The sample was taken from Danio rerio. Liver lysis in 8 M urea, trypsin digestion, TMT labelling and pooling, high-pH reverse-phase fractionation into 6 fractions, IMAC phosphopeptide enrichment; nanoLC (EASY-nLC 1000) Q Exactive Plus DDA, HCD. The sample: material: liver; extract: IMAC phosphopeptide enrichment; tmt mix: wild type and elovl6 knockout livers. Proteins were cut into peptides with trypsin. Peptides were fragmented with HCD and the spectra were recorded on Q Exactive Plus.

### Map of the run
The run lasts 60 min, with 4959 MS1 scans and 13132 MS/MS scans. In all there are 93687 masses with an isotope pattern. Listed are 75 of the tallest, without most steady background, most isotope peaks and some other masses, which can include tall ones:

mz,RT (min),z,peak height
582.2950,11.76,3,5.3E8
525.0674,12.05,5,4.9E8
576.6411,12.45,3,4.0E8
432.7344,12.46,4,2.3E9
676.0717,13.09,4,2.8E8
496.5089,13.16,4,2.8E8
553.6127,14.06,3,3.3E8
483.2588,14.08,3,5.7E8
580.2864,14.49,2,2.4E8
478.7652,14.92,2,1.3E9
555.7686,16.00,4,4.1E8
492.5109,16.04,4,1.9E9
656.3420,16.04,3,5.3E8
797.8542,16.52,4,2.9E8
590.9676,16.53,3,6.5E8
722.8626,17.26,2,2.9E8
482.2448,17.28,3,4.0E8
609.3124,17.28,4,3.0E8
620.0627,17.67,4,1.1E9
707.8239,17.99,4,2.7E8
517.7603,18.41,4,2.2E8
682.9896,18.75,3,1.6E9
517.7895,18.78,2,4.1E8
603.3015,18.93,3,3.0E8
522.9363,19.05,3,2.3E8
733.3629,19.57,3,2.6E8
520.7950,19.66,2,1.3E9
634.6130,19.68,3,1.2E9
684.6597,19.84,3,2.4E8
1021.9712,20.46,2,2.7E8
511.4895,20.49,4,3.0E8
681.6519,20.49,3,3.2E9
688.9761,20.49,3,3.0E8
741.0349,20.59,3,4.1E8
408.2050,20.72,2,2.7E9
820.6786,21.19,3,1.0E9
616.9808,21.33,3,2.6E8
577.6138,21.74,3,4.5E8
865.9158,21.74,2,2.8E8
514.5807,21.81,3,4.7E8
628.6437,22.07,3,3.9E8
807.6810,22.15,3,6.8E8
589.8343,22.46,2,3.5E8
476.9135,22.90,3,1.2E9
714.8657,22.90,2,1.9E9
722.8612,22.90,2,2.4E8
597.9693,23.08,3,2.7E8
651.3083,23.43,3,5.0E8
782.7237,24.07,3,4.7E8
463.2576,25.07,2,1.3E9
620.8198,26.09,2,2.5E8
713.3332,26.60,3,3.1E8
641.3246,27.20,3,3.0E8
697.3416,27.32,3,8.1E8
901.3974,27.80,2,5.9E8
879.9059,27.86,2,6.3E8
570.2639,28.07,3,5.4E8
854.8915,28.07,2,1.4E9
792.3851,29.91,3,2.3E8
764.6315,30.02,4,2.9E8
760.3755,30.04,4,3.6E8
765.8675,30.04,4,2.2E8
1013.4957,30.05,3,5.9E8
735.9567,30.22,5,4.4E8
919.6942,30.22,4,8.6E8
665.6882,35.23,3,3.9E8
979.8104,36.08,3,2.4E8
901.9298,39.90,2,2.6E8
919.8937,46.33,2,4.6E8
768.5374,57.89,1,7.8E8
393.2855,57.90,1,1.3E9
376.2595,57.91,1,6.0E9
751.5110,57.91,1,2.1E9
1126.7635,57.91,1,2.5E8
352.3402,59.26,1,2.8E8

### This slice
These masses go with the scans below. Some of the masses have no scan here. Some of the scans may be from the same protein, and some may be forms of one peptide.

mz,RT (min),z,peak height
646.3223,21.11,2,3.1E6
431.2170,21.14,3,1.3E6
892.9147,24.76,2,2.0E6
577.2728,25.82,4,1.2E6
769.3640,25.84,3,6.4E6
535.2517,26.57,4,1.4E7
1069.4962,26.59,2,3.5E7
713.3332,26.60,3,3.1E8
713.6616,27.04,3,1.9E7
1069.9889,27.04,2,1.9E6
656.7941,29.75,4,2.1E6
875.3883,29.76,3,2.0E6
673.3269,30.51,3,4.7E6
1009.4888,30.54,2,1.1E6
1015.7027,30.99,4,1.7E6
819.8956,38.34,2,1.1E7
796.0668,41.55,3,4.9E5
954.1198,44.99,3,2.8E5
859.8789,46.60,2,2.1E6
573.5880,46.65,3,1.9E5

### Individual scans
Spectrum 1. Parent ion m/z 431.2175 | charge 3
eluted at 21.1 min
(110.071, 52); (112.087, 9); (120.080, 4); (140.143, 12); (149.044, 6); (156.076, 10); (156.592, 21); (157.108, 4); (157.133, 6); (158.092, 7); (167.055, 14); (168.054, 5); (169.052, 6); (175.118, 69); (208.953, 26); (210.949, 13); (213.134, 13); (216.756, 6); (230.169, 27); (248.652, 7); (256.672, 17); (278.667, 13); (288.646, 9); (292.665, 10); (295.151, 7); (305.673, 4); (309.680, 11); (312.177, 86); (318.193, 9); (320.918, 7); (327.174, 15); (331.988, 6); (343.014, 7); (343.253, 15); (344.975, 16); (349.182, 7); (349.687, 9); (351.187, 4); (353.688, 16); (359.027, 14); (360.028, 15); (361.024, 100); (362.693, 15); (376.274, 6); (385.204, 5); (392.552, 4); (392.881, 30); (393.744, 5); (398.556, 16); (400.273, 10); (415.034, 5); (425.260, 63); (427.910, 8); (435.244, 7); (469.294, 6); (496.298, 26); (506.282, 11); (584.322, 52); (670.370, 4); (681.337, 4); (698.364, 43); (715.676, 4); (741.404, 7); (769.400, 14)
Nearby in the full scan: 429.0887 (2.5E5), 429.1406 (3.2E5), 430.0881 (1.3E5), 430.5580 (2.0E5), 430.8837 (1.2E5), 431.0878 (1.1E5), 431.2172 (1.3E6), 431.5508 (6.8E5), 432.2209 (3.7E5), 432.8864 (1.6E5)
Best match: [TMT6plex]-LGS[Phospho]DNALHR
Match probability: 0.99
Annotated peaks:
(110.071, 52) = imm H; (112.087, 9) = imm R-NH3; (120.080, 4) = none; (140.143, 12) = none; (149.044, 6) = none; (156.076, 10) = none; (156.592, 21) = y2++; (157.108, 4) = y1-H2O; (157.133, 6) = none; (158.092, 7) = y1-NH3; (167.055, 14) = none; (168.054, 5) = none; (169.052, 6) = none; (175.118, 69) = y1; (208.953, 26) = none; (210.949, 13) = none; (213.134, 13) = y3++; (216.756, 6) = none; (230.169, 27) = intact tag; (248.652, 7) = y4++; (256.672, 17) = none; (278.667, 13) = none; (288.646, 9) = none; (292.665, 10) = none; (295.151, 7) = y2-NH3; (305.673, 4) = y5++; (309.680, 11) = none; (312.177, 86) = y2; (318.193, 9) = none; (320.918, 7) = none; (327.174, 15) = none; (331.988, 6) = none; (343.014, 7) = none; (343.253, 15) = b1; (344.975, 16) = none; (349.182, 7) = none; (349.687, 9) = none; (351.187, 4) = none; (353.688, 16) = none; (359.027, 14) = none; (360.028, 15) = none; (361.024, 100) = none; (362.693, 15) = none; (376.274, 6) = none; (385.204, 5) = none; (392.552, 4) = none; (392.881, 30) = none; (393.744, 5) = none; (398.556, 16) = precursor-H3PO4+++; (400.273, 10) = b2; (415.034, 5) = none; (425.260, 63) = y3; (427.910, 8) = none; (435.244, 7) = none; (469.294, 6) = b3-H3PO4; (496.298, 26) = y4; (506.282, 11) = none; (584.322, 52) = b4-H3PO4; (670.370, 4) = none; (681.337, 4) = none; (698.364, 43) = b5-H3PO4; (715.676, 4) = none; (741.404, 7) = none; (769.400, 14) = b6-H3PO4

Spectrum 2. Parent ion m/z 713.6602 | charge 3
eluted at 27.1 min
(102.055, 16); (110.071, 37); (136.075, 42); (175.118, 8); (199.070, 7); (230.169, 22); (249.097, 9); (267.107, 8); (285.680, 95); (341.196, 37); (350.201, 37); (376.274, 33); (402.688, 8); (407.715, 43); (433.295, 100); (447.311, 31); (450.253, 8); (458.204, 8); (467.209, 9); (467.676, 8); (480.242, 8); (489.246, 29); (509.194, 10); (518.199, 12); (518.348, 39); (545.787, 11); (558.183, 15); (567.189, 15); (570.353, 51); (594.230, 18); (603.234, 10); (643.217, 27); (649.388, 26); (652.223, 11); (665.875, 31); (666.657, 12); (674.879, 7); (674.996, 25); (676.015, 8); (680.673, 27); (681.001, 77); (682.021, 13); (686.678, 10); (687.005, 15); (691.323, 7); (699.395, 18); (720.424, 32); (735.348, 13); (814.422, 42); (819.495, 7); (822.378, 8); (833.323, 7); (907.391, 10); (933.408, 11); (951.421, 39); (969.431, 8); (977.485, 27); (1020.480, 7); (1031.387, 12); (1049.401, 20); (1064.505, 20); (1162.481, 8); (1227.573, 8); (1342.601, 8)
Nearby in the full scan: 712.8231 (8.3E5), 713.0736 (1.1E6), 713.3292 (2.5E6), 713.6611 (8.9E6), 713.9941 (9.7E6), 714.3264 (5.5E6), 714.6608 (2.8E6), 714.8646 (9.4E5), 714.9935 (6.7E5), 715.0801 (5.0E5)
Best match: [TMT6plex]-GYTS[Phospho]DSEIYN[Deamidated]EHGK[TMT6plex]
Match probability: 0.90
Annotated peaks:
(102.055, 16) = imm E; (110.071, 37) = imm H; (136.075, 42) = imm Y; (175.118, 8) = none; (199.070, 7) = none; (230.169, 22) = intact tag; (249.097, 9) = EH-H2O internal; (267.107, 8) = EH internal; (285.680, 95) = y3++; (341.196, 37) = y4-H2O++; (350.201, 37) = y4++; (376.274, 33) = y1; (402.688, 8) = none; (407.715, 43) = y5++; (433.295, 100) = y2; (447.311, 31) = none; (450.253, 8) = b2; (458.204, 8) = none; (467.209, 9) = none; (467.676, 8) = none; (480.242, 8) = y6-H2O++; (489.246, 29) = y6++; (509.194, 10) = none; (518.199, 12) = none; (518.348, 39) = none; (545.787, 11) = y7++; (558.183, 15) = none; (567.189, 15) = none; (570.353, 51) = y3; (594.230, 18) = none; (603.234, 10) = none; (643.217, 27) = none; (649.388, 26) = none; (652.223, 11) = none; (665.875, 31) = none; (666.657, 12) = none; (674.879, 7) = none; (674.996, 25) = none; (676.015, 8) = none; (680.673, 27) = none; (681.001, 77) = precursor-H3PO4+++; (682.021, 13) = none; (686.678, 10) = none; (687.005, 15) = none; (691.323, 7) = none; (699.395, 18) = y4; (720.424, 32) = none; (735.348, 13) = b5-H3PO4; (814.422, 42) = y5; (819.495, 7) = none; (822.378, 8) = b6-H3PO4; (833.323, 7) = b5; (907.391, 10) = none; (933.408, 11) = none; (951.421, 39) = b7-H3PO4; (969.431, 8) = none; (977.485, 27) = y6; (1020.480, 7) = none; (1031.387, 12) = b7-H2O; (1049.401, 20) = b7; (1064.505, 20) = b8-H3PO4; (1162.481, 8) = b8; (1227.573, 8) = b9-H3PO4; (1342.601, 8) = b10-H3PO4

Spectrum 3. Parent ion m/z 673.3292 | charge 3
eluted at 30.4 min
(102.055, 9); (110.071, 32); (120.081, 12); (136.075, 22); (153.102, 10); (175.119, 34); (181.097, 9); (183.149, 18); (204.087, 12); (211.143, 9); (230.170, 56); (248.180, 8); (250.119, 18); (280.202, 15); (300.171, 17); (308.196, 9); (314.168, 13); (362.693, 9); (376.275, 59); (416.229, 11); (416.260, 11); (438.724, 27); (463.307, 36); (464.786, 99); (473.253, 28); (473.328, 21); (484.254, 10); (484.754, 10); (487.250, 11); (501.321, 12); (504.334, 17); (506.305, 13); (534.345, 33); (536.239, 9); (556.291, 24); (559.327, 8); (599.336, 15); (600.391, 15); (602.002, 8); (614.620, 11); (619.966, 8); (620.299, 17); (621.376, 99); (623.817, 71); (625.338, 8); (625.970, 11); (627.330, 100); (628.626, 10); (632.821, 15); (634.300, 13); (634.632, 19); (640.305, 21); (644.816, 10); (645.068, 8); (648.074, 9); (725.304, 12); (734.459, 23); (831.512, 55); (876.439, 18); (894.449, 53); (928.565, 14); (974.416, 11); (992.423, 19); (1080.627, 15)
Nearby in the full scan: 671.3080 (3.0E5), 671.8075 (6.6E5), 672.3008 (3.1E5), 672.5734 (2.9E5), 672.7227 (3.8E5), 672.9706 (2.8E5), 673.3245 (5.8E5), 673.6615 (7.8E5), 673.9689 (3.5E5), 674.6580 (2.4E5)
Best match: [TMT6plex]-GEAS[Phospho]APST[Phospho]PPISASK[TMT6plex]
Match probability: 0.75
Close rivals: [TMT6plex]-GEAS[Phospho]APS[Phospho]TPPISASK[TMT6plex] (prob. 0.25)
Annotated peaks, taking the likeliest candidate:
(102.055, 9) = imm E; (110.071, 32) = none; (120.081, 12) = none; (136.075, 22) = none; (153.102, 10) = none; (175.119, 34) = none; (181.097, 9) = none; (183.149, 18) = PI-CO internal; (204.087, 12) = none; (211.143, 9) = PI internal; (230.170, 56) = intact tag; (248.180, 8) = none; (250.119, 18) = none; (280.202, 15) = none; (300.171, 17) = none; (308.196, 9) = PPI internal; (314.168, 13) = none; (362.693, 9) = none; (376.275, 59) = y1; (416.229, 11) = b2; (416.260, 11) = y6++; (438.724, 27) = none; (463.307, 36) = y2; (464.786, 99) = y7++; (473.253, 28) = none; (473.328, 21) = none; (484.254, 10) = none; (484.754, 10) = none; (487.250, 11) = none; (501.321, 12) = none; (504.334, 17) = none; (506.305, 13) = y8-H3PO4++; (534.345, 33) = y3; (536.239, 9) = none; (556.291, 24) = b4-H3PO4; (559.327, 8) = none; (599.336, 15) = none; (600.391, 15) = none; (602.002, 8) = none; (614.620, 11) = none; (619.966, 8) = none; (620.299, 17) = none; (621.376, 99) = y4; (623.817, 71) = none; (625.338, 8) = none; (625.970, 11) = none; (627.330, 100) = b5-H3PO4; (628.626, 10) = none; (632.821, 15) = none; (634.300, 13) = none; (634.632, 19) = none; (640.305, 21) = none; (644.816, 10) = none; (645.068, 8) = none; (648.074, 9) = none; (725.304, 12) = b5; (734.459, 23) = y5; (831.512, 55) = y6; (876.439, 18) = none; (894.449, 53) = none; (928.565, 14) = y7; (974.416, 11) = none; (992.423, 19) = b8-H3PO4; (1080.627, 15) = none

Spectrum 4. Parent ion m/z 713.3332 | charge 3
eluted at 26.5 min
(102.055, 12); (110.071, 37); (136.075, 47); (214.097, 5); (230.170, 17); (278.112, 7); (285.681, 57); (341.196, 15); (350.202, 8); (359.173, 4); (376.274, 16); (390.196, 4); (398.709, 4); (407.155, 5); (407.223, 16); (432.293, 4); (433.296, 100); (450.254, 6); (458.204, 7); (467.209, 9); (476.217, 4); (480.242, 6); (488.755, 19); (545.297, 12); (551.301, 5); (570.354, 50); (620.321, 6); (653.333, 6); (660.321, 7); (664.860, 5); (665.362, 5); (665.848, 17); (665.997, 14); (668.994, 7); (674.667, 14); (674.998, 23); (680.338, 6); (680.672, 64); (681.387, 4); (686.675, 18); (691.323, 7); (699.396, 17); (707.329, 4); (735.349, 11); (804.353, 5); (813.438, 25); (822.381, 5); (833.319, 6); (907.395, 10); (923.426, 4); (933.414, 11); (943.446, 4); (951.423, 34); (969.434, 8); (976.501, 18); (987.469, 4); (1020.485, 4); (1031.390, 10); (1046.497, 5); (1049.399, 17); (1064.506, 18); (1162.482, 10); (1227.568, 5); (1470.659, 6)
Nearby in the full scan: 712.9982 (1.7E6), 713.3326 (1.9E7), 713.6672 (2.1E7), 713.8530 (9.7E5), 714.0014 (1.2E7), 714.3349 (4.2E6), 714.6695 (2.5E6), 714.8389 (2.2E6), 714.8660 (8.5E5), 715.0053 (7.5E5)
Against scan 2, this peptide measures about 0.98 Da lighter. Recurring here: scan 2's b7, b8, y1, y2, y3, y3++, y4 and y4++. Moved by the same mass, divided by the ion's charge: scan 2's y5 to 813.438, y5++ to 407.223, y6 to 976.501, y6++ to 488.755, y7++ to 545.297.
Best match: [TMT6plex]-GYTS[Phospho]DSEIYNEHGK[TMT6plex]
Match probability: 0.95
Annotated peaks:
(102.055, 12) = imm E; (110.071, 37) = imm H; (136.075, 47) = imm Y; (214.097, 5) = none; (230.170, 17) = intact tag; (278.112, 7) = YN internal; (285.681, 57) = y3++; (341.196, 15) = y4-H2O++; (350.202, 8) = y4++; (359.173, 4) = none; (376.274, 16) = y1; (390.196, 4) = none; (398.709, 4) = y5-NH3++; (407.155, 5) = YNE internal; (407.223, 16) = y5++; (432.293, 4) = none; (433.296, 100) = y2; (450.254, 6) = b2; (458.204, 7) = none; (467.209, 9) = none; (476.217, 4) = none; (480.242, 6) = y6-NH3++; (488.755, 19) = y6++; (545.297, 12) = y7++; (551.301, 5) = b3; (570.354, 50) = y3; (620.321, 6) = b4-H3PO4; (653.333, 6) = y9++; (660.321, 7) = none; (664.860, 5) = none; (665.362, 5) = none; (665.848, 17) = none; (665.997, 14) = none; (668.994, 7) = none; (674.667, 14) = none; (674.998, 23) = none; (680.338, 6) = none; (680.672, 64) = precursor-H3PO4+++; (681.387, 4) = y4-H2O; (686.675, 18) = none; (691.323, 7) = none; (699.396, 17) = y4; (707.329, 4) = precursor-H2O+++; (735.349, 11) = b5-H3PO4; (804.353, 5) = b12-H3PO4++; (813.438, 25) = y5; (822.381, 5) = b6-H3PO4; (833.319, 6) = b5; (907.395, 10) = none; (923.426, 4) = none; (933.414, 11) = none; (943.446, 4) = none; (951.423, 34) = b7-H3PO4; (969.434, 8) = none; (976.501, 18) = y6; (987.469, 4) = none; (1020.485, 4) = none; (1031.390, 10) = b7-H2O; (1046.497, 5) = none; (1049.399, 17) = b7; (1064.506, 18) = b8-H3PO4; (1162.482, 10) = b8; (1227.568, 5) = b9-H3PO4; (1470.659, 6) = b11-H3PO4

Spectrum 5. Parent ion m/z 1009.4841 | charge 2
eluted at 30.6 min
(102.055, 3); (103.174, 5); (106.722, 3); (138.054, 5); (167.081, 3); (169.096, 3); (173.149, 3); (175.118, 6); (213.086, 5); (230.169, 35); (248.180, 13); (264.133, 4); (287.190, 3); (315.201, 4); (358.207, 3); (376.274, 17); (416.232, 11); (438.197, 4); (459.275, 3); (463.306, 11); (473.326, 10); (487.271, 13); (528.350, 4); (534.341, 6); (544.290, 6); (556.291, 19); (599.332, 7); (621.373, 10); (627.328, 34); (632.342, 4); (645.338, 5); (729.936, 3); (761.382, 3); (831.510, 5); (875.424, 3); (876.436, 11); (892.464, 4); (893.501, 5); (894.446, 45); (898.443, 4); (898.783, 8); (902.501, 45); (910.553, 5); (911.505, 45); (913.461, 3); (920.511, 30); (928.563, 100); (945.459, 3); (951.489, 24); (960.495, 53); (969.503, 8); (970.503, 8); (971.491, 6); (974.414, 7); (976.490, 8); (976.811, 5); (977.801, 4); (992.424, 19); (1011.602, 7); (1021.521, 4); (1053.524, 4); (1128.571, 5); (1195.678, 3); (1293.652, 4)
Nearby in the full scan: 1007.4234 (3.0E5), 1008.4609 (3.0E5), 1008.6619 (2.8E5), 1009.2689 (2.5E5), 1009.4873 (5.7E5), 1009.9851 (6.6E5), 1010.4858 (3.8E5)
Best match: [TMT6plex]-GEAS[Phospho]APST[Phospho]PPISASK[TMT6plex]
Match probability: 0.90
Annotated peaks:
(102.055, 3) = imm E; (103.174, 5) = none; (106.722, 3) = none; (138.054, 5) = none; (167.081, 3) = none; (169.096, 3) = AP internal; (173.149, 3) = none; (175.118, 6) = none; (213.086, 5) = none; (230.169, 35) = intact tag; (248.180, 13) = none; (264.133, 4) = none; (287.190, 3) = b1; (315.201, 4) = none; (358.207, 3) = none; (376.274, 17) = y1; (416.232, 11) = b2; (438.197, 4) = none; (459.275, 3) = a3; (463.306, 11) = y2; (473.326, 10) = none; (487.271, 13) = b3; (528.350, 4) = none; (534.341, 6) = y3; (544.290, 6) = none; (556.291, 19) = b4-H3PO4; (599.332, 7) = none; (621.373, 10) = y4; (627.328, 34) = b5-H3PO4; (632.342, 4) = none; (645.338, 5) = none; (729.936, 3) = none; (761.382, 3) = none; (831.510, 5) = y6; (875.424, 3) = none; (876.436, 11) = none; (892.464, 4) = none; (893.501, 5) = none; (894.446, 45) = none; (898.443, 4) = none; (898.783, 8) = none; (902.501, 45) = none; (910.553, 5) = y7-H2O; (911.505, 45) = none; (913.461, 3) = none; (920.511, 30) = none; (928.563, 100) = y7; (945.459, 3) = none; (951.489, 24) = none; (960.495, 53) = precursor-H3PO4++; (969.503, 8) = none; (970.503, 8) = none; (971.491, 6) = none; (974.414, 7) = none; (976.490, 8) = none; (976.811, 5) = none; (977.801, 4) = none; (992.424, 19) = b8-H3PO4; (1011.602, 7) = y8-H3PO4; (1021.521, 4) = none; (1053.524, 4) = none; (1128.571, 5) = none; (1195.678, 3) = y10-H3PO4; (1293.652, 4) = y10

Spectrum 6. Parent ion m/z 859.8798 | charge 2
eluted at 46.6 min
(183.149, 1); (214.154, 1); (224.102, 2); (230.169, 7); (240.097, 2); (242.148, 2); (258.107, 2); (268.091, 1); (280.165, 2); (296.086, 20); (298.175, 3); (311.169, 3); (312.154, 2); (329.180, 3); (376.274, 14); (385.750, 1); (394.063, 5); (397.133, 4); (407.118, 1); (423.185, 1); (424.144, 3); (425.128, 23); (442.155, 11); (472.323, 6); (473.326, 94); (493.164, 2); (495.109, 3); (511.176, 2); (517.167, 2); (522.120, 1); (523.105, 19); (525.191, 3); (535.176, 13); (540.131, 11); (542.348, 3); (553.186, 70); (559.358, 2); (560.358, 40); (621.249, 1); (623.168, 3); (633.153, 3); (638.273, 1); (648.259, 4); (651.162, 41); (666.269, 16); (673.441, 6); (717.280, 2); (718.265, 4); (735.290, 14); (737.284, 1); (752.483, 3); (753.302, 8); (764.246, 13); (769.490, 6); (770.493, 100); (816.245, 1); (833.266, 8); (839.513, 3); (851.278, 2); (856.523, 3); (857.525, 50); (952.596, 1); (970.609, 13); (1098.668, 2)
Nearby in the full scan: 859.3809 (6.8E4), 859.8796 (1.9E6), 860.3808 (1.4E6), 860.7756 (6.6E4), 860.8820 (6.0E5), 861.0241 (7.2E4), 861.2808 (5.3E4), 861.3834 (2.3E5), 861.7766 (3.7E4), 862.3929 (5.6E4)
Best match: [Acetyl]-S[Phospho]S[Phospho]DEQLSPLSPK[TMT6plex]
Match probability: 0.99
Annotated peaks:
(183.149, 1) = none; (214.154, 1) = QL-CO internal; (224.102, 2) = none; (230.169, 7) = intact tag; (240.097, 2) = EQ-H2O internal; (242.148, 2) = QL internal; (258.107, 2) = EQ internal; (268.091, 1) = none; (280.165, 2) = LSP-H2O internal; (296.086, 20) = none; (298.175, 3) = LSP internal; (311.169, 3) = QLS-H2O internal; (312.154, 2) = none; (329.180, 3) = QLS internal; (376.274, 14) = y1; (385.750, 1) = none; (394.063, 5) = b3-H3PO4; (397.133, 4) = none; (407.118, 1) = none; (423.185, 1) = none; (424.144, 3) = none; (425.128, 23) = none; (442.155, 11) = none; (472.323, 6) = none; (473.326, 94) = y2; (493.164, 2) = none; (495.109, 3) = none; (511.176, 2) = none; (517.167, 2) = none; (522.120, 1) = none; (523.105, 19) = b4-H3PO4; (525.191, 3) = none; (535.176, 13) = none; (540.131, 11) = S[Phospho]DEQ internal; (542.348, 3) = y3-H2O; (553.186, 70) = none; (559.358, 2) = none; (560.358, 40) = y3; (621.249, 1) = none; (623.168, 3) = none; (633.153, 3) = none; (638.273, 1) = none; (648.259, 4) = none; (651.162, 41) = b5-H3PO4; (666.269, 16) = none; (673.441, 6) = y4; (717.280, 2) = none; (718.265, 4) = none; (735.290, 14) = none; (737.284, 1) = none; (752.483, 3) = y5-H2O; (753.302, 8) = none; (764.246, 13) = b6-H3PO4; (769.490, 6) = none; (770.493, 100) = y5; (816.245, 1) = none; (833.266, 8) = none; (839.513, 3) = y6-H2O; (851.278, 2) = b7-H3PO4; (856.523, 3) = none; (857.525, 50) = y6; (952.596, 1) = y7-H2O; (970.609, 13) = y7; (1098.668, 2) = y8

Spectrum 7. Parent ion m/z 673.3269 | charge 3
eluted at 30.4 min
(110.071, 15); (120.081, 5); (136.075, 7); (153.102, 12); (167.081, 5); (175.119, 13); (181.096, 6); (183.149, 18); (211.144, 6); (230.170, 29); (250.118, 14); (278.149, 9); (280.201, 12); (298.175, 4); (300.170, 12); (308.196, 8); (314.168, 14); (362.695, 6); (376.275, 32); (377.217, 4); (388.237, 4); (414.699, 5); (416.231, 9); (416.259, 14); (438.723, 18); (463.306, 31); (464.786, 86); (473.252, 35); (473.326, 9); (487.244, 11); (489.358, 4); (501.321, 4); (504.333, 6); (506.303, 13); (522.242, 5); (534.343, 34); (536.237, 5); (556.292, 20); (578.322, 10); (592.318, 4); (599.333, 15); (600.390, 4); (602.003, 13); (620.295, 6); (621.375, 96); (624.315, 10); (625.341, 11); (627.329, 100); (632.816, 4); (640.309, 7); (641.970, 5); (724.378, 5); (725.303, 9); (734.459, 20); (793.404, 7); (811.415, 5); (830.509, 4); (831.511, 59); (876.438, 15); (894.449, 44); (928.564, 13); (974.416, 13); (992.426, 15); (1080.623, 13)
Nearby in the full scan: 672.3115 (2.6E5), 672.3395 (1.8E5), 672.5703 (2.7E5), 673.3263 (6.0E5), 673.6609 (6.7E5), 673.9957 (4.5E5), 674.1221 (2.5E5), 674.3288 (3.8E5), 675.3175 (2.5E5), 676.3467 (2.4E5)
The same neutral mass as scan 5, in a different charge state and at about the same time. Recurring here: that scan's b2, y1, y2, y3, y4, y6 and y7.
Best match: [TMT6plex]-GEAS[Phospho]APST[Phospho]PPISASK[TMT6plex]
Match probability: 0.95
Close rivals: [TMT6plex]-GEAS[Phospho]APS[Phospho]TPPISASK[TMT6plex] (prob. 0.05)
Annotated peaks, taking the likeliest candidate:
(110.071, 15) = none; (120.081, 5) = none; (136.075, 7) = none; (153.102, 12) = none; (167.081, 5) = none; (175.119, 13) = none; (181.096, 6) = none; (183.149, 18) = PI-CO internal; (211.144, 6) = PI internal; (230.170, 29) = intact tag; (250.118, 14) = none; (278.149, 9) = none; (280.201, 12) = none; (298.175, 4) = PIS internal; (300.170, 12) = none; (308.196, 8) = PPI internal; (314.168, 14) = none; (362.695, 6) = none; (376.275, 32) = y1; (377.217, 4) = none; (388.237, 4) = a2; (414.699, 5) = none; (416.231, 9) = b2; (416.259, 14) = y6++; (438.723, 18) = none; (463.306, 31) = y2; (464.786, 86) = y7++; (473.252, 35) = none; (473.326, 9) = none; (487.244, 11) = none; (489.358, 4) = none; (501.321, 4) = none; (504.333, 6) = none; (506.303, 13) = y8-H3PO4++; (522.242, 5) = none; (534.343, 34) = y3; (536.237, 5) = none; (556.292, 20) = b4-H3PO4; (578.322, 10) = none; (592.318, 4) = none; (599.333, 15) = none; (600.390, 4) = none; (602.003, 13) = none; (620.295, 6) = none; (621.375, 96) = y4; (624.315, 10) = none; (625.341, 11) = none; (627.329, 100) = b5-H3PO4; (632.816, 4) = none; (640.309, 7) = none; (641.970, 5) = none; (724.378, 5) = b6-H3PO4; (725.303, 9) = b5; (734.459, 20) = y5; (793.404, 7) = none; (811.415, 5) = b7-H3PO4; (830.509, 4) = none; (831.511, 59) = y6; (876.438, 15) = none; (894.449, 44) = none; (928.564, 13) = y7; (974.416, 13) = none; (992.426, 15) = b8-H3PO4; (1080.623, 13) = none

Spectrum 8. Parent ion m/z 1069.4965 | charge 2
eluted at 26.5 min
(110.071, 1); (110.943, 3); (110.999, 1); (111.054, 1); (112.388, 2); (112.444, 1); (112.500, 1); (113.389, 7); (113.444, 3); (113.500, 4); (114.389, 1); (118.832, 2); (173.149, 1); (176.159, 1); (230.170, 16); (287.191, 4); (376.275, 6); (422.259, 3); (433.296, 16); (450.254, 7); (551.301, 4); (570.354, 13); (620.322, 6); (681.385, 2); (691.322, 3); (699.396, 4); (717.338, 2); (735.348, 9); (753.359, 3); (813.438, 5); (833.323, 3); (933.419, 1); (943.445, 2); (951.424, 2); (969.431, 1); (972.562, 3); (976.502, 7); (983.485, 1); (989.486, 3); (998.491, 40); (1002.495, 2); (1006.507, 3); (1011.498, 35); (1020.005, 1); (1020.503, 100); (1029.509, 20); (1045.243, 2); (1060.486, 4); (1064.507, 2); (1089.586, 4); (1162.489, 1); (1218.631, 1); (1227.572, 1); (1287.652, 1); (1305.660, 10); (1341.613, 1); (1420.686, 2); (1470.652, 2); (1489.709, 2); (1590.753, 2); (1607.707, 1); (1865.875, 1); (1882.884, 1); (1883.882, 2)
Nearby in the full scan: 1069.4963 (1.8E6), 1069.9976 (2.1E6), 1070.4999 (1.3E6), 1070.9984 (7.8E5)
The same neutral mass as scan 4, in a different charge state and at about the same time. Shared peaks include scan 4's b5, b8, y1, y2, y3, y4, y5 and y6.
Best match: [TMT6plex]-GYTS[Phospho]DSEIYNEHGK[TMT6plex]
Match probability: 0.98
Annotated peaks:
(110.071, 1) = imm H; (110.943, 3) = none; (110.999, 1) = none; (111.054, 1) = none; (112.388, 2) = none; (112.444, 1) = none; (112.500, 1) = none; (113.389, 7) = none; (113.444, 3) = none; (113.500, 4) = none; (114.389, 1) = none; (118.832, 2) = none; (173.149, 1) = none; (176.159, 1) = none; (230.170, 16) = intact tag; (287.191, 4) = b1; (376.275, 6) = y1; (422.259, 3) = a2; (433.296, 16) = y2; (450.254, 7) = b2; (551.301, 4) = b3; (570.354, 13) = y3; (620.322, 6) = b4-H3PO4; (681.385, 2) = y4-H2O; (691.322, 3) = none; (699.396, 4) = y4; (717.338, 2) = none; (735.348, 9) = b5-H3PO4; (753.359, 3) = none; (813.438, 5) = y5; (833.323, 3) = b5; (933.419, 1) = none; (943.445, 2) = none; (951.424, 2) = b7-H3PO4; (969.431, 1) = none; (972.562, 3) = none; (976.502, 7) = y6; (983.485, 1) = none; (989.486, 3) = none; (998.491, 40) = none; (1002.495, 2) = none; (1006.507, 3) = none; (1011.498, 35) = none; (1020.005, 1) = none; (1020.503, 100) = precursor-H3PO4++; (1029.509, 20) = none; (1045.243, 2) = none; (1060.486, 4) = precursor-H2O++; (1064.507, 2) = b8-H3PO4; (1089.586, 4) = y7; (1162.489, 1) = b8; (1218.631, 1) = y8; (1227.572, 1) = b9-H3PO4; (1287.652, 1) = y9-H2O; (1305.660, 10) = y9; (1341.613, 1) = b10-H3PO4; (1420.686, 2) = y10; (1470.652, 2) = b11-H3PO4; (1489.709, 2) = y11-H3PO4; (1590.753, 2) = y12-H3PO4; (1607.707, 1) = b12-H3PO4; (1865.875, 1) = none; (1882.884, 1) = none; (1883.882, 2) = none

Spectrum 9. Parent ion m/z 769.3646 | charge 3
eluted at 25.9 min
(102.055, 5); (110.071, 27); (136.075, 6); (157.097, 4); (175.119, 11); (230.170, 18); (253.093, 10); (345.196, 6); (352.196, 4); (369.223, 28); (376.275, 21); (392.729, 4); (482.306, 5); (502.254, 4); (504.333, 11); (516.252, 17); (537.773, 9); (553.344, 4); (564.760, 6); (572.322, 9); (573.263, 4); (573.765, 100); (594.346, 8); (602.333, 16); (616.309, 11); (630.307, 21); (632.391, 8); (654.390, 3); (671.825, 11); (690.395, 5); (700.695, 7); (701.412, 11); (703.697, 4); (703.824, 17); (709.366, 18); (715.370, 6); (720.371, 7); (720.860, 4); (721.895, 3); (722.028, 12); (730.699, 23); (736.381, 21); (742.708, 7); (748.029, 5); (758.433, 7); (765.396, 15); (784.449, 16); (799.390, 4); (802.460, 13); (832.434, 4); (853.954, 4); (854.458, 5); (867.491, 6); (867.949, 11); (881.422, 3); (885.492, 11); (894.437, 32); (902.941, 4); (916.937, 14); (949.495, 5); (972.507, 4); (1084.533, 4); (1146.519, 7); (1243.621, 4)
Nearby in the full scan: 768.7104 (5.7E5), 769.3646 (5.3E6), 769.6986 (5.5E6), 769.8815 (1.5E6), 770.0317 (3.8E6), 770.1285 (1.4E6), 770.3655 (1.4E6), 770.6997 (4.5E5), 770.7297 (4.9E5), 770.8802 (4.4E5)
Best match: [TMT6plex]-DTGVYEHDIM[Oxidation]TS[Phospho]QQK[TMT6plex]
Match probability: 0.98
Annotated peaks:
(102.055, 5) = imm E; (110.071, 27) = imm H; (136.075, 6) = imm Y; (157.097, 4) = GV internal; (175.119, 11) = none; (230.170, 18) = intact tag; (253.093, 10) = HD internal; (345.196, 6) = b1; (352.196, 4) = none; (369.223, 28) = none; (376.275, 21) = y1; (392.729, 4) = none; (482.306, 5) = none; (502.254, 4) = none; (504.333, 11) = y2; (516.252, 17) = b7++; (537.773, 9) = none; (553.344, 4) = none; (564.760, 6) = b8-H2O++; (572.322, 9) = none; (573.263, 4) = none; (573.765, 100) = b8++; (594.346, 8) = none; (602.333, 16) = b4; (616.309, 11) = none; (630.307, 21) = b9++; (632.391, 8) = y3; (654.390, 3) = none; (671.825, 11) = none; (690.395, 5) = none; (700.695, 7) = none; (701.412, 11) = y4-H3PO4; (703.697, 4) = none; (703.824, 17) = b10++; (709.366, 18) = none; (715.370, 6) = none; (720.371, 7) = none; (720.860, 4) = none; (721.895, 3) = none; (722.028, 12) = none; (730.699, 23) = none; (736.381, 21) = none; (742.708, 7) = none; (748.029, 5) = precursor-CH4SO+++; (758.433, 7) = none; (765.396, 15) = b5; (784.449, 16) = none; (799.390, 4) = y4; (802.460, 13) = y5-H3PO4; (832.434, 4) = none; (853.954, 4) = none; (854.458, 5) = none; (867.491, 6) = none; (867.949, 11) = none; (881.422, 3) = none; (885.492, 11) = none; (894.437, 32) = b6; (902.941, 4) = none; (916.937, 14) = none; (949.495, 5) = y6-H3PO4; (972.507, 4) = none; (1084.533, 4) = none; (1146.519, 7) = b8; (1243.621, 4) = none

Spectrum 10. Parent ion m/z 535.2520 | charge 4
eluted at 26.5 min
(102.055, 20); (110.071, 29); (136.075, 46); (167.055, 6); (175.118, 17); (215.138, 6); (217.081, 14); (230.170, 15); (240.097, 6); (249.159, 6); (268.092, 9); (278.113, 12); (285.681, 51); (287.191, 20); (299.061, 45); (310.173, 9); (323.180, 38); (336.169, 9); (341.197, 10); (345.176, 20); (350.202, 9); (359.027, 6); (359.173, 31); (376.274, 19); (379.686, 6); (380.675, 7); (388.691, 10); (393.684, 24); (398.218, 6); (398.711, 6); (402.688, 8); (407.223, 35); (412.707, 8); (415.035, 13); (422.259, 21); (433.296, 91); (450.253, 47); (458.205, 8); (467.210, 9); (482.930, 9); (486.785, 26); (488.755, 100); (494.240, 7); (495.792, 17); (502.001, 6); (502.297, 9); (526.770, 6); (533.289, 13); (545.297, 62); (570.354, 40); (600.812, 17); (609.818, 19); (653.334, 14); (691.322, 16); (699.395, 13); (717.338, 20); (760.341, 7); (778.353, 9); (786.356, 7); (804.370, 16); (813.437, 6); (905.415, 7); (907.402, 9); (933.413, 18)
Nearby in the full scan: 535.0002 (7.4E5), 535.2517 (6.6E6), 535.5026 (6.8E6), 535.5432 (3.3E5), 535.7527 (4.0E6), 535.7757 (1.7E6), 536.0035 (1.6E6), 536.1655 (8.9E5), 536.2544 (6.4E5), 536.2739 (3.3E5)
Same neutral mass as scan 8, in a different charge state and at about the same time. A modification may sit on another residue here, which would move the fragments between the two sites. The peaks in common include scan 8's b1, b2, y1, y2, y3, y4 and y5.
Best match: [TMT6plex]-GYT[Phospho]SDSEIYNEHGK[TMT6plex]
Match probability: 0.65
Close rivals: [TMT6plex]-GYTS[Phospho]DSEIYNEHGK[TMT6plex] (prob. 0.30)
Annotated peaks, taking the likeliest candidate:
(102.055, 20) = imm E; (110.071, 29) = imm H; (136.075, 46) = imm Y; (167.055, 6) = none; (175.118, 17) = none; (215.138, 6) = none; (217.081, 14) = SE internal; (230.170, 15) = intact tag; (240.097, 6) = none; (249.159, 6) = none; (268.092, 9) = none; (278.113, 12) = YN internal; (285.681, 51) = y3++; (287.191, 20) = b1; (299.061, 45) = none; (310.173, 9) = none; (323.180, 38) = none; (336.169, 9) = none; (341.197, 10) = y4-H2O++; (345.176, 20) = none; (350.202, 9) = y4++; (359.027, 6) = none; (359.173, 31) = none; (376.274, 19) = y1; (379.686, 6) = none; (380.675, 7) = none; (388.691, 10) = none; (393.684, 24) = none; (398.218, 6) = y5-H2O++; (398.711, 6) = y5-NH3++; (402.688, 8) = none; (407.223, 35) = y5++; (412.707, 8) = none; (415.035, 13) = none; (422.259, 21) = a2; (433.296, 91) = y2; (450.253, 47) = b2; (458.205, 8) = none; (467.210, 9) = none; (482.930, 9) = none; (486.785, 26) = none; (488.755, 100) = y6++; (494.240, 7) = none; (495.792, 17) = none; (502.001, 6) = none; (502.297, 9) = none; (526.770, 6) = none; (533.289, 13) = b3-H3PO4; (545.297, 62) = y7++; (570.354, 40) = y3; (600.812, 17) = y8-H2O++; (609.818, 19) = y8++; (653.334, 14) = y9++; (691.322, 16) = none; (699.395, 13) = y4; (717.338, 20) = none; (760.341, 7) = none; (778.353, 9) = none; (786.356, 7) = none; (804.370, 16) = none; (813.437, 6) = y5; (905.415, 7) = none; (907.402, 9) = none; (933.413, 18) = none

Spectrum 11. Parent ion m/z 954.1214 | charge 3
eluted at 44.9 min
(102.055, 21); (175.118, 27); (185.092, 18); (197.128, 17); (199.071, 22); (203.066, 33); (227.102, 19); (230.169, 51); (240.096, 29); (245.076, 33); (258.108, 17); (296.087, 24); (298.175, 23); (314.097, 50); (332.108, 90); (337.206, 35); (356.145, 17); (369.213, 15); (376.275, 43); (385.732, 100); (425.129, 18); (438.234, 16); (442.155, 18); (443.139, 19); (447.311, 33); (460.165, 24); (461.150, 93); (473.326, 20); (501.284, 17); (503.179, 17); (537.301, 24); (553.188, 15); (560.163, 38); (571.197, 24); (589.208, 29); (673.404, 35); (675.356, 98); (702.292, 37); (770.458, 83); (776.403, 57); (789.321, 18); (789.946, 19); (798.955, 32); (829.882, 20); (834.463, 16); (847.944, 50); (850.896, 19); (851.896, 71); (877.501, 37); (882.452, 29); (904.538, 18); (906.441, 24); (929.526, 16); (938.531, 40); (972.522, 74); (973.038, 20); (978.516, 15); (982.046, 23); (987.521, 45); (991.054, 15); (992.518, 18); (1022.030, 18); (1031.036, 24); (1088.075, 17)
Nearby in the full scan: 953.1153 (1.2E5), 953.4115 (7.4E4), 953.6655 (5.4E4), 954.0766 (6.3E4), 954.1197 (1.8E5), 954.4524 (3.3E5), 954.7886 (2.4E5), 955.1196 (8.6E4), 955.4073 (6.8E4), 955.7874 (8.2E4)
Best match: [Acetyl]-SSDEQLSPLS[Phospho]PK[TMT6plex]TS[Phospho]PVTPFQQR
Match probability: 0.90
Close rivals: [Acetyl]-SSDEQLSPLS[Phospho]PK[TMT6plex]T[Phospho]SPVTPFQQR (prob. 0.05)
Annotated peaks, taking the likeliest candidate:
(102.055, 21) = a1; (175.118, 27) = y1; (185.092, 18) = SP internal; (197.128, 17) = PV internal; (199.071, 22) = b2-H2O; (203.066, 33) = SD internal; (227.102, 19) = none; (230.169, 51) = intact tag; (240.096, 29) = EQ-H2O internal; (245.076, 33) = DE internal; (258.108, 17) = EQ internal; (296.087, 24) = none; (298.175, 23) = LSP internal; (314.097, 50) = b3-H2O; (332.108, 90) = b3; (337.206, 35) = none; (356.145, 17) = none; (369.213, 15) = none; (376.275, 43) = none; (385.732, 100) = none; (425.129, 18) = none; (438.234, 16) = none; (442.155, 18) = none; (443.139, 19) = b4-H2O; (447.311, 33) = none; (460.165, 24) = SDEQ internal; (461.150, 93) = b4; (473.326, 20) = none; (501.284, 17) = none; (503.179, 17) = none; (537.301, 24) = none; (553.188, 15) = none; (560.163, 38) = none; (571.197, 24) = b5-H2O; (589.208, 29) = b5; (673.404, 35) = none; (675.356, 98) = y5; (702.292, 37) = b6; (770.458, 83) = none; (776.403, 57) = y6; (789.321, 18) = b7; (789.946, 19) = none; (798.955, 32) = y12-H3PO4++; (829.882, 20) = none; (834.463, 16) = none; (847.944, 50) = y12++; (850.896, 19) = none; (851.896, 71) = none; (877.501, 37) = none; (882.452, 29) = y13-H3PO4++; (904.538, 18) = none; (906.441, 24) = none; (929.526, 16) = none; (938.531, 40) = none; (972.522, 74) = y8; (973.038, 20) = none; (978.516, 15) = none; (982.046, 23) = none; (987.521, 45) = y15-H3PO4++; (991.054, 15) = none; (992.518, 18) = none; (1022.030, 18) = none; (1031.036, 24) = y16-H3PO4++; (1088.075, 17) = none

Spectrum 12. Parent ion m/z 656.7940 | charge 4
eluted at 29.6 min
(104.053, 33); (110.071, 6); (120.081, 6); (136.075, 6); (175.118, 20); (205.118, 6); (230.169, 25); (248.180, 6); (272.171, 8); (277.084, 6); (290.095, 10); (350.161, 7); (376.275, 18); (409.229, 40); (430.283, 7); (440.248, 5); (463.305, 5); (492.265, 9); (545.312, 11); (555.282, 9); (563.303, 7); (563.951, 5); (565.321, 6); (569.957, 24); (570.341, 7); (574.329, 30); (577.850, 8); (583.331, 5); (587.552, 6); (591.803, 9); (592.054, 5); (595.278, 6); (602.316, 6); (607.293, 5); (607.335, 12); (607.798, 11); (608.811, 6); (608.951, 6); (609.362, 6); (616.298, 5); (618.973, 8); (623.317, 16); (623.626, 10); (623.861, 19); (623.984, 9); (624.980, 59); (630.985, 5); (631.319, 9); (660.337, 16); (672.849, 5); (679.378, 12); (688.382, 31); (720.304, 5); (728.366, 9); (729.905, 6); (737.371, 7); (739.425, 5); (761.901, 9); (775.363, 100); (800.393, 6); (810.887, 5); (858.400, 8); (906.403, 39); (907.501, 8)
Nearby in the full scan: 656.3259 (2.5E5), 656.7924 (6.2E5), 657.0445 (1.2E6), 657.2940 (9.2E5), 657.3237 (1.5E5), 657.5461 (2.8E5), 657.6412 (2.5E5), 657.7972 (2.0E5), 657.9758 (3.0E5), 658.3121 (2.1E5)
Best match: [TMT6plex]-SIDDDMM[Oxidation]EVK[TMT6plex]S[Phospho]GTAT[Phospho]PHR
Match probability: 0.65
Close rivals: [TMT6plex]-SIDDDMM[Oxidation]EVK[TMT6plex]SGT[Phospho]AT[Phospho]PHR (prob. 0.35)
Annotated peaks, taking the likeliest candidate:
(104.053, 33) = imm M; (110.071, 6) = imm H; (120.081, 6) = none; (136.075, 6) = none; (175.118, 20) = y1; (205.118, 6) = y3++; (230.169, 25) = intact tag; (248.180, 6) = none; (272.171, 8) = none; (277.084, 6) = none; (290.095, 10) = none; (350.161, 7) = none; (376.275, 18) = none; (409.229, 40) = y3; (430.283, 7) = b2; (440.248, 5) = none; (463.305, 5) = none; (492.265, 9) = y4-H3PO4; (545.312, 11) = b3; (555.282, 9) = none; (563.303, 7) = y5-H3PO4; (563.951, 5) = none; (565.321, 6) = none; (569.957, 24) = none; (570.341, 7) = none; (574.329, 30) = none; (577.850, 8) = none; (583.331, 5) = none; (587.552, 6) = none; (591.803, 9) = none; (592.054, 5) = none; (595.278, 6) = none; (602.316, 6) = none; (607.293, 5) = none; (607.335, 12) = none; (607.798, 11) = none; (608.811, 6) = none; (608.951, 6) = none; (609.362, 6) = none; (616.298, 5) = none; (618.973, 8) = none; (623.317, 16) = y9-H3PO4++; (623.626, 10) = none; (623.861, 19) = none; (623.984, 9) = none; (624.980, 59) = none; (630.985, 5) = none; (631.319, 9) = none; (660.337, 16) = b4; (672.849, 5) = y10-H3PO4++; (679.378, 12) = none; (688.382, 31) = none; (720.304, 5) = none; (728.366, 9) = none; (729.905, 6) = none; (737.371, 7) = y11-H3PO4++; (739.425, 5) = none; (761.901, 9) = none; (775.363, 100) = b5; (800.393, 6) = none; (810.887, 5) = y12-H3PO4++; (858.400, 8) = none; (906.403, 39) = b6; (907.501, 8) = none

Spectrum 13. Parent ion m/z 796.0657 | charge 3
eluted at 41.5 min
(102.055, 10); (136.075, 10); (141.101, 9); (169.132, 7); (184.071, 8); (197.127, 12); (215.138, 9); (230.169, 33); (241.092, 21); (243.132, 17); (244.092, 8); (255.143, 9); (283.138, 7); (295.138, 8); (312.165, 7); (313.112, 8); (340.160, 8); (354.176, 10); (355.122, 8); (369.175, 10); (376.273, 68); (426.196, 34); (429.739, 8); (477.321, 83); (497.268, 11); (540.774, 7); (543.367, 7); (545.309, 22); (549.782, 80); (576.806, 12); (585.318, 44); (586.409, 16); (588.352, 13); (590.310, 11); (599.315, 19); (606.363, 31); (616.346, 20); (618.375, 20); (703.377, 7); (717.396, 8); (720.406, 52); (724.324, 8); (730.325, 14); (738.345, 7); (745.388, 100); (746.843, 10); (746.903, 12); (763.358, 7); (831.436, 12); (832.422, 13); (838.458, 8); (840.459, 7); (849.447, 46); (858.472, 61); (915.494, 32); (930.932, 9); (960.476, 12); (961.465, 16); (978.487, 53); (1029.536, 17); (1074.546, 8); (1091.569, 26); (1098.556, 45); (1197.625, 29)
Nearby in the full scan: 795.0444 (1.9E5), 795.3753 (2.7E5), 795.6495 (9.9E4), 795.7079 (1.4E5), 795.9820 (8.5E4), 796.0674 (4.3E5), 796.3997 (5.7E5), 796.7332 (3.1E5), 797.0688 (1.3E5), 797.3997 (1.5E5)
Best match: [TMT6plex]-SIDAEIGNS[Phospho]VLEENETK[TMT6plex]
Match probability: 0.99
Annotated peaks:
(102.055, 10) = imm E; (136.075, 10) = none; (141.101, 9) = none; (169.132, 7) = none; (184.071, 8) = none; (197.127, 12) = none; (215.138, 9) = EI-CO internal; (230.169, 33) = intact tag; (241.092, 21) = none; (243.132, 17) = EI internal; (244.092, 8) = EN internal; (255.143, 9) = none; (283.138, 7) = none; (295.138, 8) = none; (312.165, 7) = none; (313.112, 8) = none; (340.160, 8) = none; (354.176, 10) = none; (355.122, 8) = none; (369.175, 10) = none; (376.273, 68) = y1; (426.196, 34) = none; (429.739, 8) = none; (477.321, 83) = y2; (497.268, 11) = none; (540.774, 7) = none; (543.367, 7) = none; (545.309, 22) = b3; (549.782, 80) = none; (576.806, 12) = none; (585.318, 44) = none; (586.409, 16) = none; (588.352, 13) = y3-H2O; (590.310, 11) = none; (599.315, 19) = none; (606.363, 31) = y3; (616.346, 20) = b4; (618.375, 20) = none; (703.377, 7) = y4-NH3; (717.396, 8) = a5; (720.406, 52) = y4; (724.324, 8) = none; (730.325, 14) = none; (738.345, 7) = none; (745.388, 100) = b5; (746.843, 10) = none; (746.903, 12) = none; (763.358, 7) = none; (831.436, 12) = y5-H2O; (832.422, 13) = y5-NH3; (838.458, 8) = none; (840.459, 7) = b6-H2O; (849.447, 46) = y5; (858.472, 61) = b6; (915.494, 32) = b7; (930.932, 9) = none; (960.476, 12) = y6-H2O; (961.465, 16) = y6-NH3; (978.487, 53) = y6; (1029.536, 17) = b8; (1074.546, 8) = y7-NH3; (1091.569, 26) = y7; (1098.556, 45) = b9-H3PO4; (1197.625, 29) = b10-H3PO4

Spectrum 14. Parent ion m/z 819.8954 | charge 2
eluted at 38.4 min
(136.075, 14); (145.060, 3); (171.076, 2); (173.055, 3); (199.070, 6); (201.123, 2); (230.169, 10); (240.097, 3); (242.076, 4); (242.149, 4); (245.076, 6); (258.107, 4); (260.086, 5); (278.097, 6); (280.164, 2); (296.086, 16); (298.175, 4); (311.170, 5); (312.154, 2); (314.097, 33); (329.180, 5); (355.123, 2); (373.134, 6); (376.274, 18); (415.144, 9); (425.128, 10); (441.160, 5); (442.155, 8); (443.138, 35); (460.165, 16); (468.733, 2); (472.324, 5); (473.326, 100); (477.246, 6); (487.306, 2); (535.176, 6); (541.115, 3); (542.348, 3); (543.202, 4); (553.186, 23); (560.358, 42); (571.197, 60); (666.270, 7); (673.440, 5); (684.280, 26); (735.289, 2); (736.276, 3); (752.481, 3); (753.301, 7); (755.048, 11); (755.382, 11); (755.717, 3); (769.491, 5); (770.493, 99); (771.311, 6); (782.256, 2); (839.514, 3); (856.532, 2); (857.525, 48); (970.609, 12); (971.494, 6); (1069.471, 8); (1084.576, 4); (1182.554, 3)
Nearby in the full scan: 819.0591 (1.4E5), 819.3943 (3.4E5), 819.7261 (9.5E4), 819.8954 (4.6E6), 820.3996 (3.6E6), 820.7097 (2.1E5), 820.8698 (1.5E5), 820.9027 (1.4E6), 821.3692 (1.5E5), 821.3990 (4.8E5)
Compared with scan 6, the neutral mass is about 79.97 Da lighter. The peaks in common include that scan's y1, y2, y3, y4, y5, y6 and y7.
Best match: [Acetyl]-S[Phospho]SDEQLSPLSPK[TMT6plex]
Match probability: 0.50
Close rivals: [Acetyl]-SS[Phospho]DEQLSPLSPK[TMT6plex] (prob. 0.45)
Annotated peaks, taking the likeliest candidate:
(136.075, 14) = none; (145.060, 3) = none; (171.076, 2) = none; (173.055, 3) = none; (199.070, 6) = b2-H3PO4; (201.123, 2) = LS internal; (230.169, 10) = intact tag; (240.097, 3) = EQ-H2O internal; (242.076, 4) = none; (242.149, 4) = QL internal; (245.076, 6) = DE internal; (258.107, 4) = EQ internal; (260.086, 5) = none; (278.097, 6) = none; (280.164, 2) = LSP-H2O internal; (296.086, 16) = none; (298.175, 4) = LSP internal; (311.170, 5) = QLS-H2O internal; (312.154, 2) = none; (314.097, 33) = b3-H3PO4; (329.180, 5) = QLS internal; (355.123, 2) = DEQ-H2O internal; (373.134, 6) = DEQ internal; (376.274, 18) = y1; (415.144, 9) = none; (425.128, 10) = none; (441.160, 5) = none; (442.155, 8) = none; (443.138, 35) = b4-H3PO4; (460.165, 16) = SDEQ internal; (468.733, 2) = none; (472.324, 5) = none; (473.326, 100) = y2; (477.246, 6) = none; (487.306, 2) = none; (535.176, 6) = none; (541.115, 3) = b4; (542.348, 3) = y3-H2O; (543.202, 4) = none; (553.186, 23) = none; (560.358, 42) = y3; (571.197, 60) = b5-H3PO4; (666.270, 7) = none; (673.440, 5) = y4; (684.280, 26) = b6-H3PO4; (735.289, 2) = none; (736.276, 3) = none; (752.481, 3) = y5-H2O; (753.301, 7) = none; (755.048, 11) = none; (755.382, 11) = none; (755.717, 3) = none; (769.491, 5) = none; (770.493, 99) = y5; (771.311, 6) = b7-H3PO4; (782.256, 2) = b6; (839.514, 3) = y6-H2O; (856.532, 2) = none; (857.525, 48) = y6; (970.609, 12) = y7; (971.494, 6) = none; (1069.471, 8) = none; (1084.576, 4) = none; (1182.554, 3) = none

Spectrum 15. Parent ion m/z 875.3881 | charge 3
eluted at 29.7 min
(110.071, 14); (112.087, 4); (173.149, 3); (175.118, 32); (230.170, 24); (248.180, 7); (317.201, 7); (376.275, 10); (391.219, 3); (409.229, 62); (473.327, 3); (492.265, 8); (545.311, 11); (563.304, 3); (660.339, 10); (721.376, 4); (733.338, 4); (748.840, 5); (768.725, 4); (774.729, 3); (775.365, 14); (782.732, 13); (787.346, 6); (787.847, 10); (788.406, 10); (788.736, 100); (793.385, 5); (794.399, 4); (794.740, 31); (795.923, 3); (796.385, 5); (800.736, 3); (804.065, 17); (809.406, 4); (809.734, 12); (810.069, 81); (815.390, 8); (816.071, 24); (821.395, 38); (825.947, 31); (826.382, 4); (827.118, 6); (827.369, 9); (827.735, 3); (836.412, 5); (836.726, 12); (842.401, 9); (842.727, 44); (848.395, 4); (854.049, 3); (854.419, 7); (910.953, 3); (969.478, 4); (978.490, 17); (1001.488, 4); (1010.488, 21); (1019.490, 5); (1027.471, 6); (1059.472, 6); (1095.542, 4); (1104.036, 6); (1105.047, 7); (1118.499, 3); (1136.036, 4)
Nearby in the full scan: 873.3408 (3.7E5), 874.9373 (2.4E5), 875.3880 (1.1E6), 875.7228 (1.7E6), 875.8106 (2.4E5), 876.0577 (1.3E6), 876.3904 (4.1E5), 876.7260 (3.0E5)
Best match: [TMT6plex]-SIDDDMM[Oxidation]EVK[TMT6plex]S[Phospho]GTAT[Phospho]PHR
Match probability: 0.98
Annotated peaks:
(110.071, 14) = imm H; (112.087, 4) = imm R-NH3; (173.149, 3) = none; (175.118, 32) = y1; (230.170, 24) = intact tag; (248.180, 7) = none; (317.201, 7) = b1; (376.275, 10) = none; (391.219, 3) = y3-H2O; (409.229, 62) = y3; (473.327, 3) = none; (492.265, 8) = y4-H3PO4; (545.311, 11) = b3; (563.304, 3) = y5-H3PO4; (660.339, 10) = b4; (721.376, 4) = y7-H3PO4; (733.338, 4) = none; (748.840, 5) = none; (768.725, 4) = none; (774.729, 3) = none; (775.365, 14) = b5; (782.732, 13) = none; (787.346, 6) = none; (787.847, 10) = none; (788.406, 10) = none; (788.736, 100) = none; (793.385, 5) = none; (794.399, 4) = none; (794.740, 31) = none; (795.923, 3) = none; (796.385, 5) = none; (800.736, 3) = none; (804.065, 17) = none; (809.406, 4) = none; (809.734, 12) = none; (810.069, 81) = none; (815.390, 8) = none; (816.071, 24) = none; (821.395, 38) = none; (825.947, 31) = none; (826.382, 4) = none; (827.118, 6) = none; (827.369, 9) = none; (827.735, 3) = none; (836.412, 5) = none; (836.726, 12) = none; (842.401, 9) = none; (842.727, 44) = precursor-H3PO4+++; (848.395, 4) = none; (854.049, 3) = precursor-CH4SO+++; (854.419, 7) = b11-H3PO4++; (910.953, 3) = none; (969.478, 4) = none; (978.490, 17) = none; (1001.488, 4) = none; (1010.488, 21) = none; (1019.490, 5) = none; (1027.471, 6) = none; (1059.472, 6) = b15-H3PO4++; (1095.542, 4) = none; (1104.036, 6) = none; (1105.047, 7) = none; (1118.499, 3) = none; (1136.036, 4) = none

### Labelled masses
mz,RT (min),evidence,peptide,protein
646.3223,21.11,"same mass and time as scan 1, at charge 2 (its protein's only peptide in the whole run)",[TMT6plex]-LGS[Phospho]DNALHR,ephx2 (rests on one peptide)
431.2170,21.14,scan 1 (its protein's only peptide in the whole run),[TMT6plex]-LGS[Phospho]DNALHR,ephx2 (rests on one peptide)
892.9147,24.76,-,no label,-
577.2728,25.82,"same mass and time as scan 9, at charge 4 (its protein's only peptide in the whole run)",[TMT6plex]-DTGVYEHDIM[Oxidation]TS[Phospho]QQK[TMT6plex],cbln14 (rests on one peptide)
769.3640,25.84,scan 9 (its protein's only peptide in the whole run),[TMT6plex]-DTGVYEHDIM[Oxidation]TS[Phospho]QQK[TMT6plex],cbln14 (rests on one peptide)
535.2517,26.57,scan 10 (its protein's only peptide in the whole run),[TMT6plex]-GYT[Phospho]SDSEIYNEHGK[TMT6plex] (site uncertain),gbf1 (rests on one peptide)
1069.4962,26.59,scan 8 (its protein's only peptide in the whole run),[TMT6plex]-GYTS[Phospho]DSEIYNEHGK[TMT6plex],gbf1 (rests on one peptide)
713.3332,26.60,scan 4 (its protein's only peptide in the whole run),[TMT6plex]-GYTS[Phospho]DSEIYNEHGK[TMT6plex],gbf1 (rests on one peptide)
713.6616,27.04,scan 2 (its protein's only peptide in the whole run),[TMT6plex]-GYTS[Phospho]DSEIYN[Deamidated]EHGK[TMT6plex],gbf1 (rests on one peptide)
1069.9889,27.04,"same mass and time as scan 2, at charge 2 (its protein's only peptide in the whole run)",[TMT6plex]-GYTS[Phospho]DSEIYN[Deamidated]EHGK[TMT6plex],gbf1 (rests on one peptide)
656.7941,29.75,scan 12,[TMT6plex]-SIDDDMM[Oxidation]EVK[TMT6plex]S[Phospho]GTAT[Phospho]PHR (site uncertain),prkaa1
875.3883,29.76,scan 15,[TMT6plex]-SIDDDMM[Oxidation]EVK[TMT6plex]S[Phospho]GTAT[Phospho]PHR,prkaa1
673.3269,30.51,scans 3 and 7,[TMT6plex]-GEAS[Phospho]APST[Phospho]PPISASK[TMT6plex] (site uncertain),prkaa1
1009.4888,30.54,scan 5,[TMT6plex]-GEAS[Phospho]APST[Phospho]PPISASK[TMT6plex],prkaa1
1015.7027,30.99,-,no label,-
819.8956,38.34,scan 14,[Acetyl]-S[Phospho]SDEQLSPLSPK[TMT6plex] (site uncertain),osbpl3a
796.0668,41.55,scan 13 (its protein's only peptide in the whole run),[TMT6plex]-SIDAEIGNS[Phospho]VLEENETK[TMT6plex],slc1a3a (rests on one peptide)
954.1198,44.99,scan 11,[Acetyl]-SSDEQLSPLS[Phospho]PK[TMT6plex]TS[Phospho]PVTPFQQR (site uncertain),osbpl3a
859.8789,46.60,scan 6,[Acetyl]-S[Phospho]S[Phospho]DEQLSPLSPK[TMT6plex],osbpl3a
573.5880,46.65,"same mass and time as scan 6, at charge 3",[Acetyl]-S[Phospho]S[Phospho]DEQLSPLSPK[TMT6plex],osbpl3a

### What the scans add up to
- Scans 3, 5, 7, 12 and 15: 2 peptides of 5'-AMP-activated protein kinase catalytic subunit alpha-1 (prkaa1, A5WUM0). These scans cover residues 470-487 and 514-528 of its 573 residues.
- Scans 6, 11 and 14: 2 peptides of Oxysterol-binding protein-related protein 3a isoform X1 (osbpl3a, A0AC58HY28). These scans cover residues 2-23 of its 813 residues.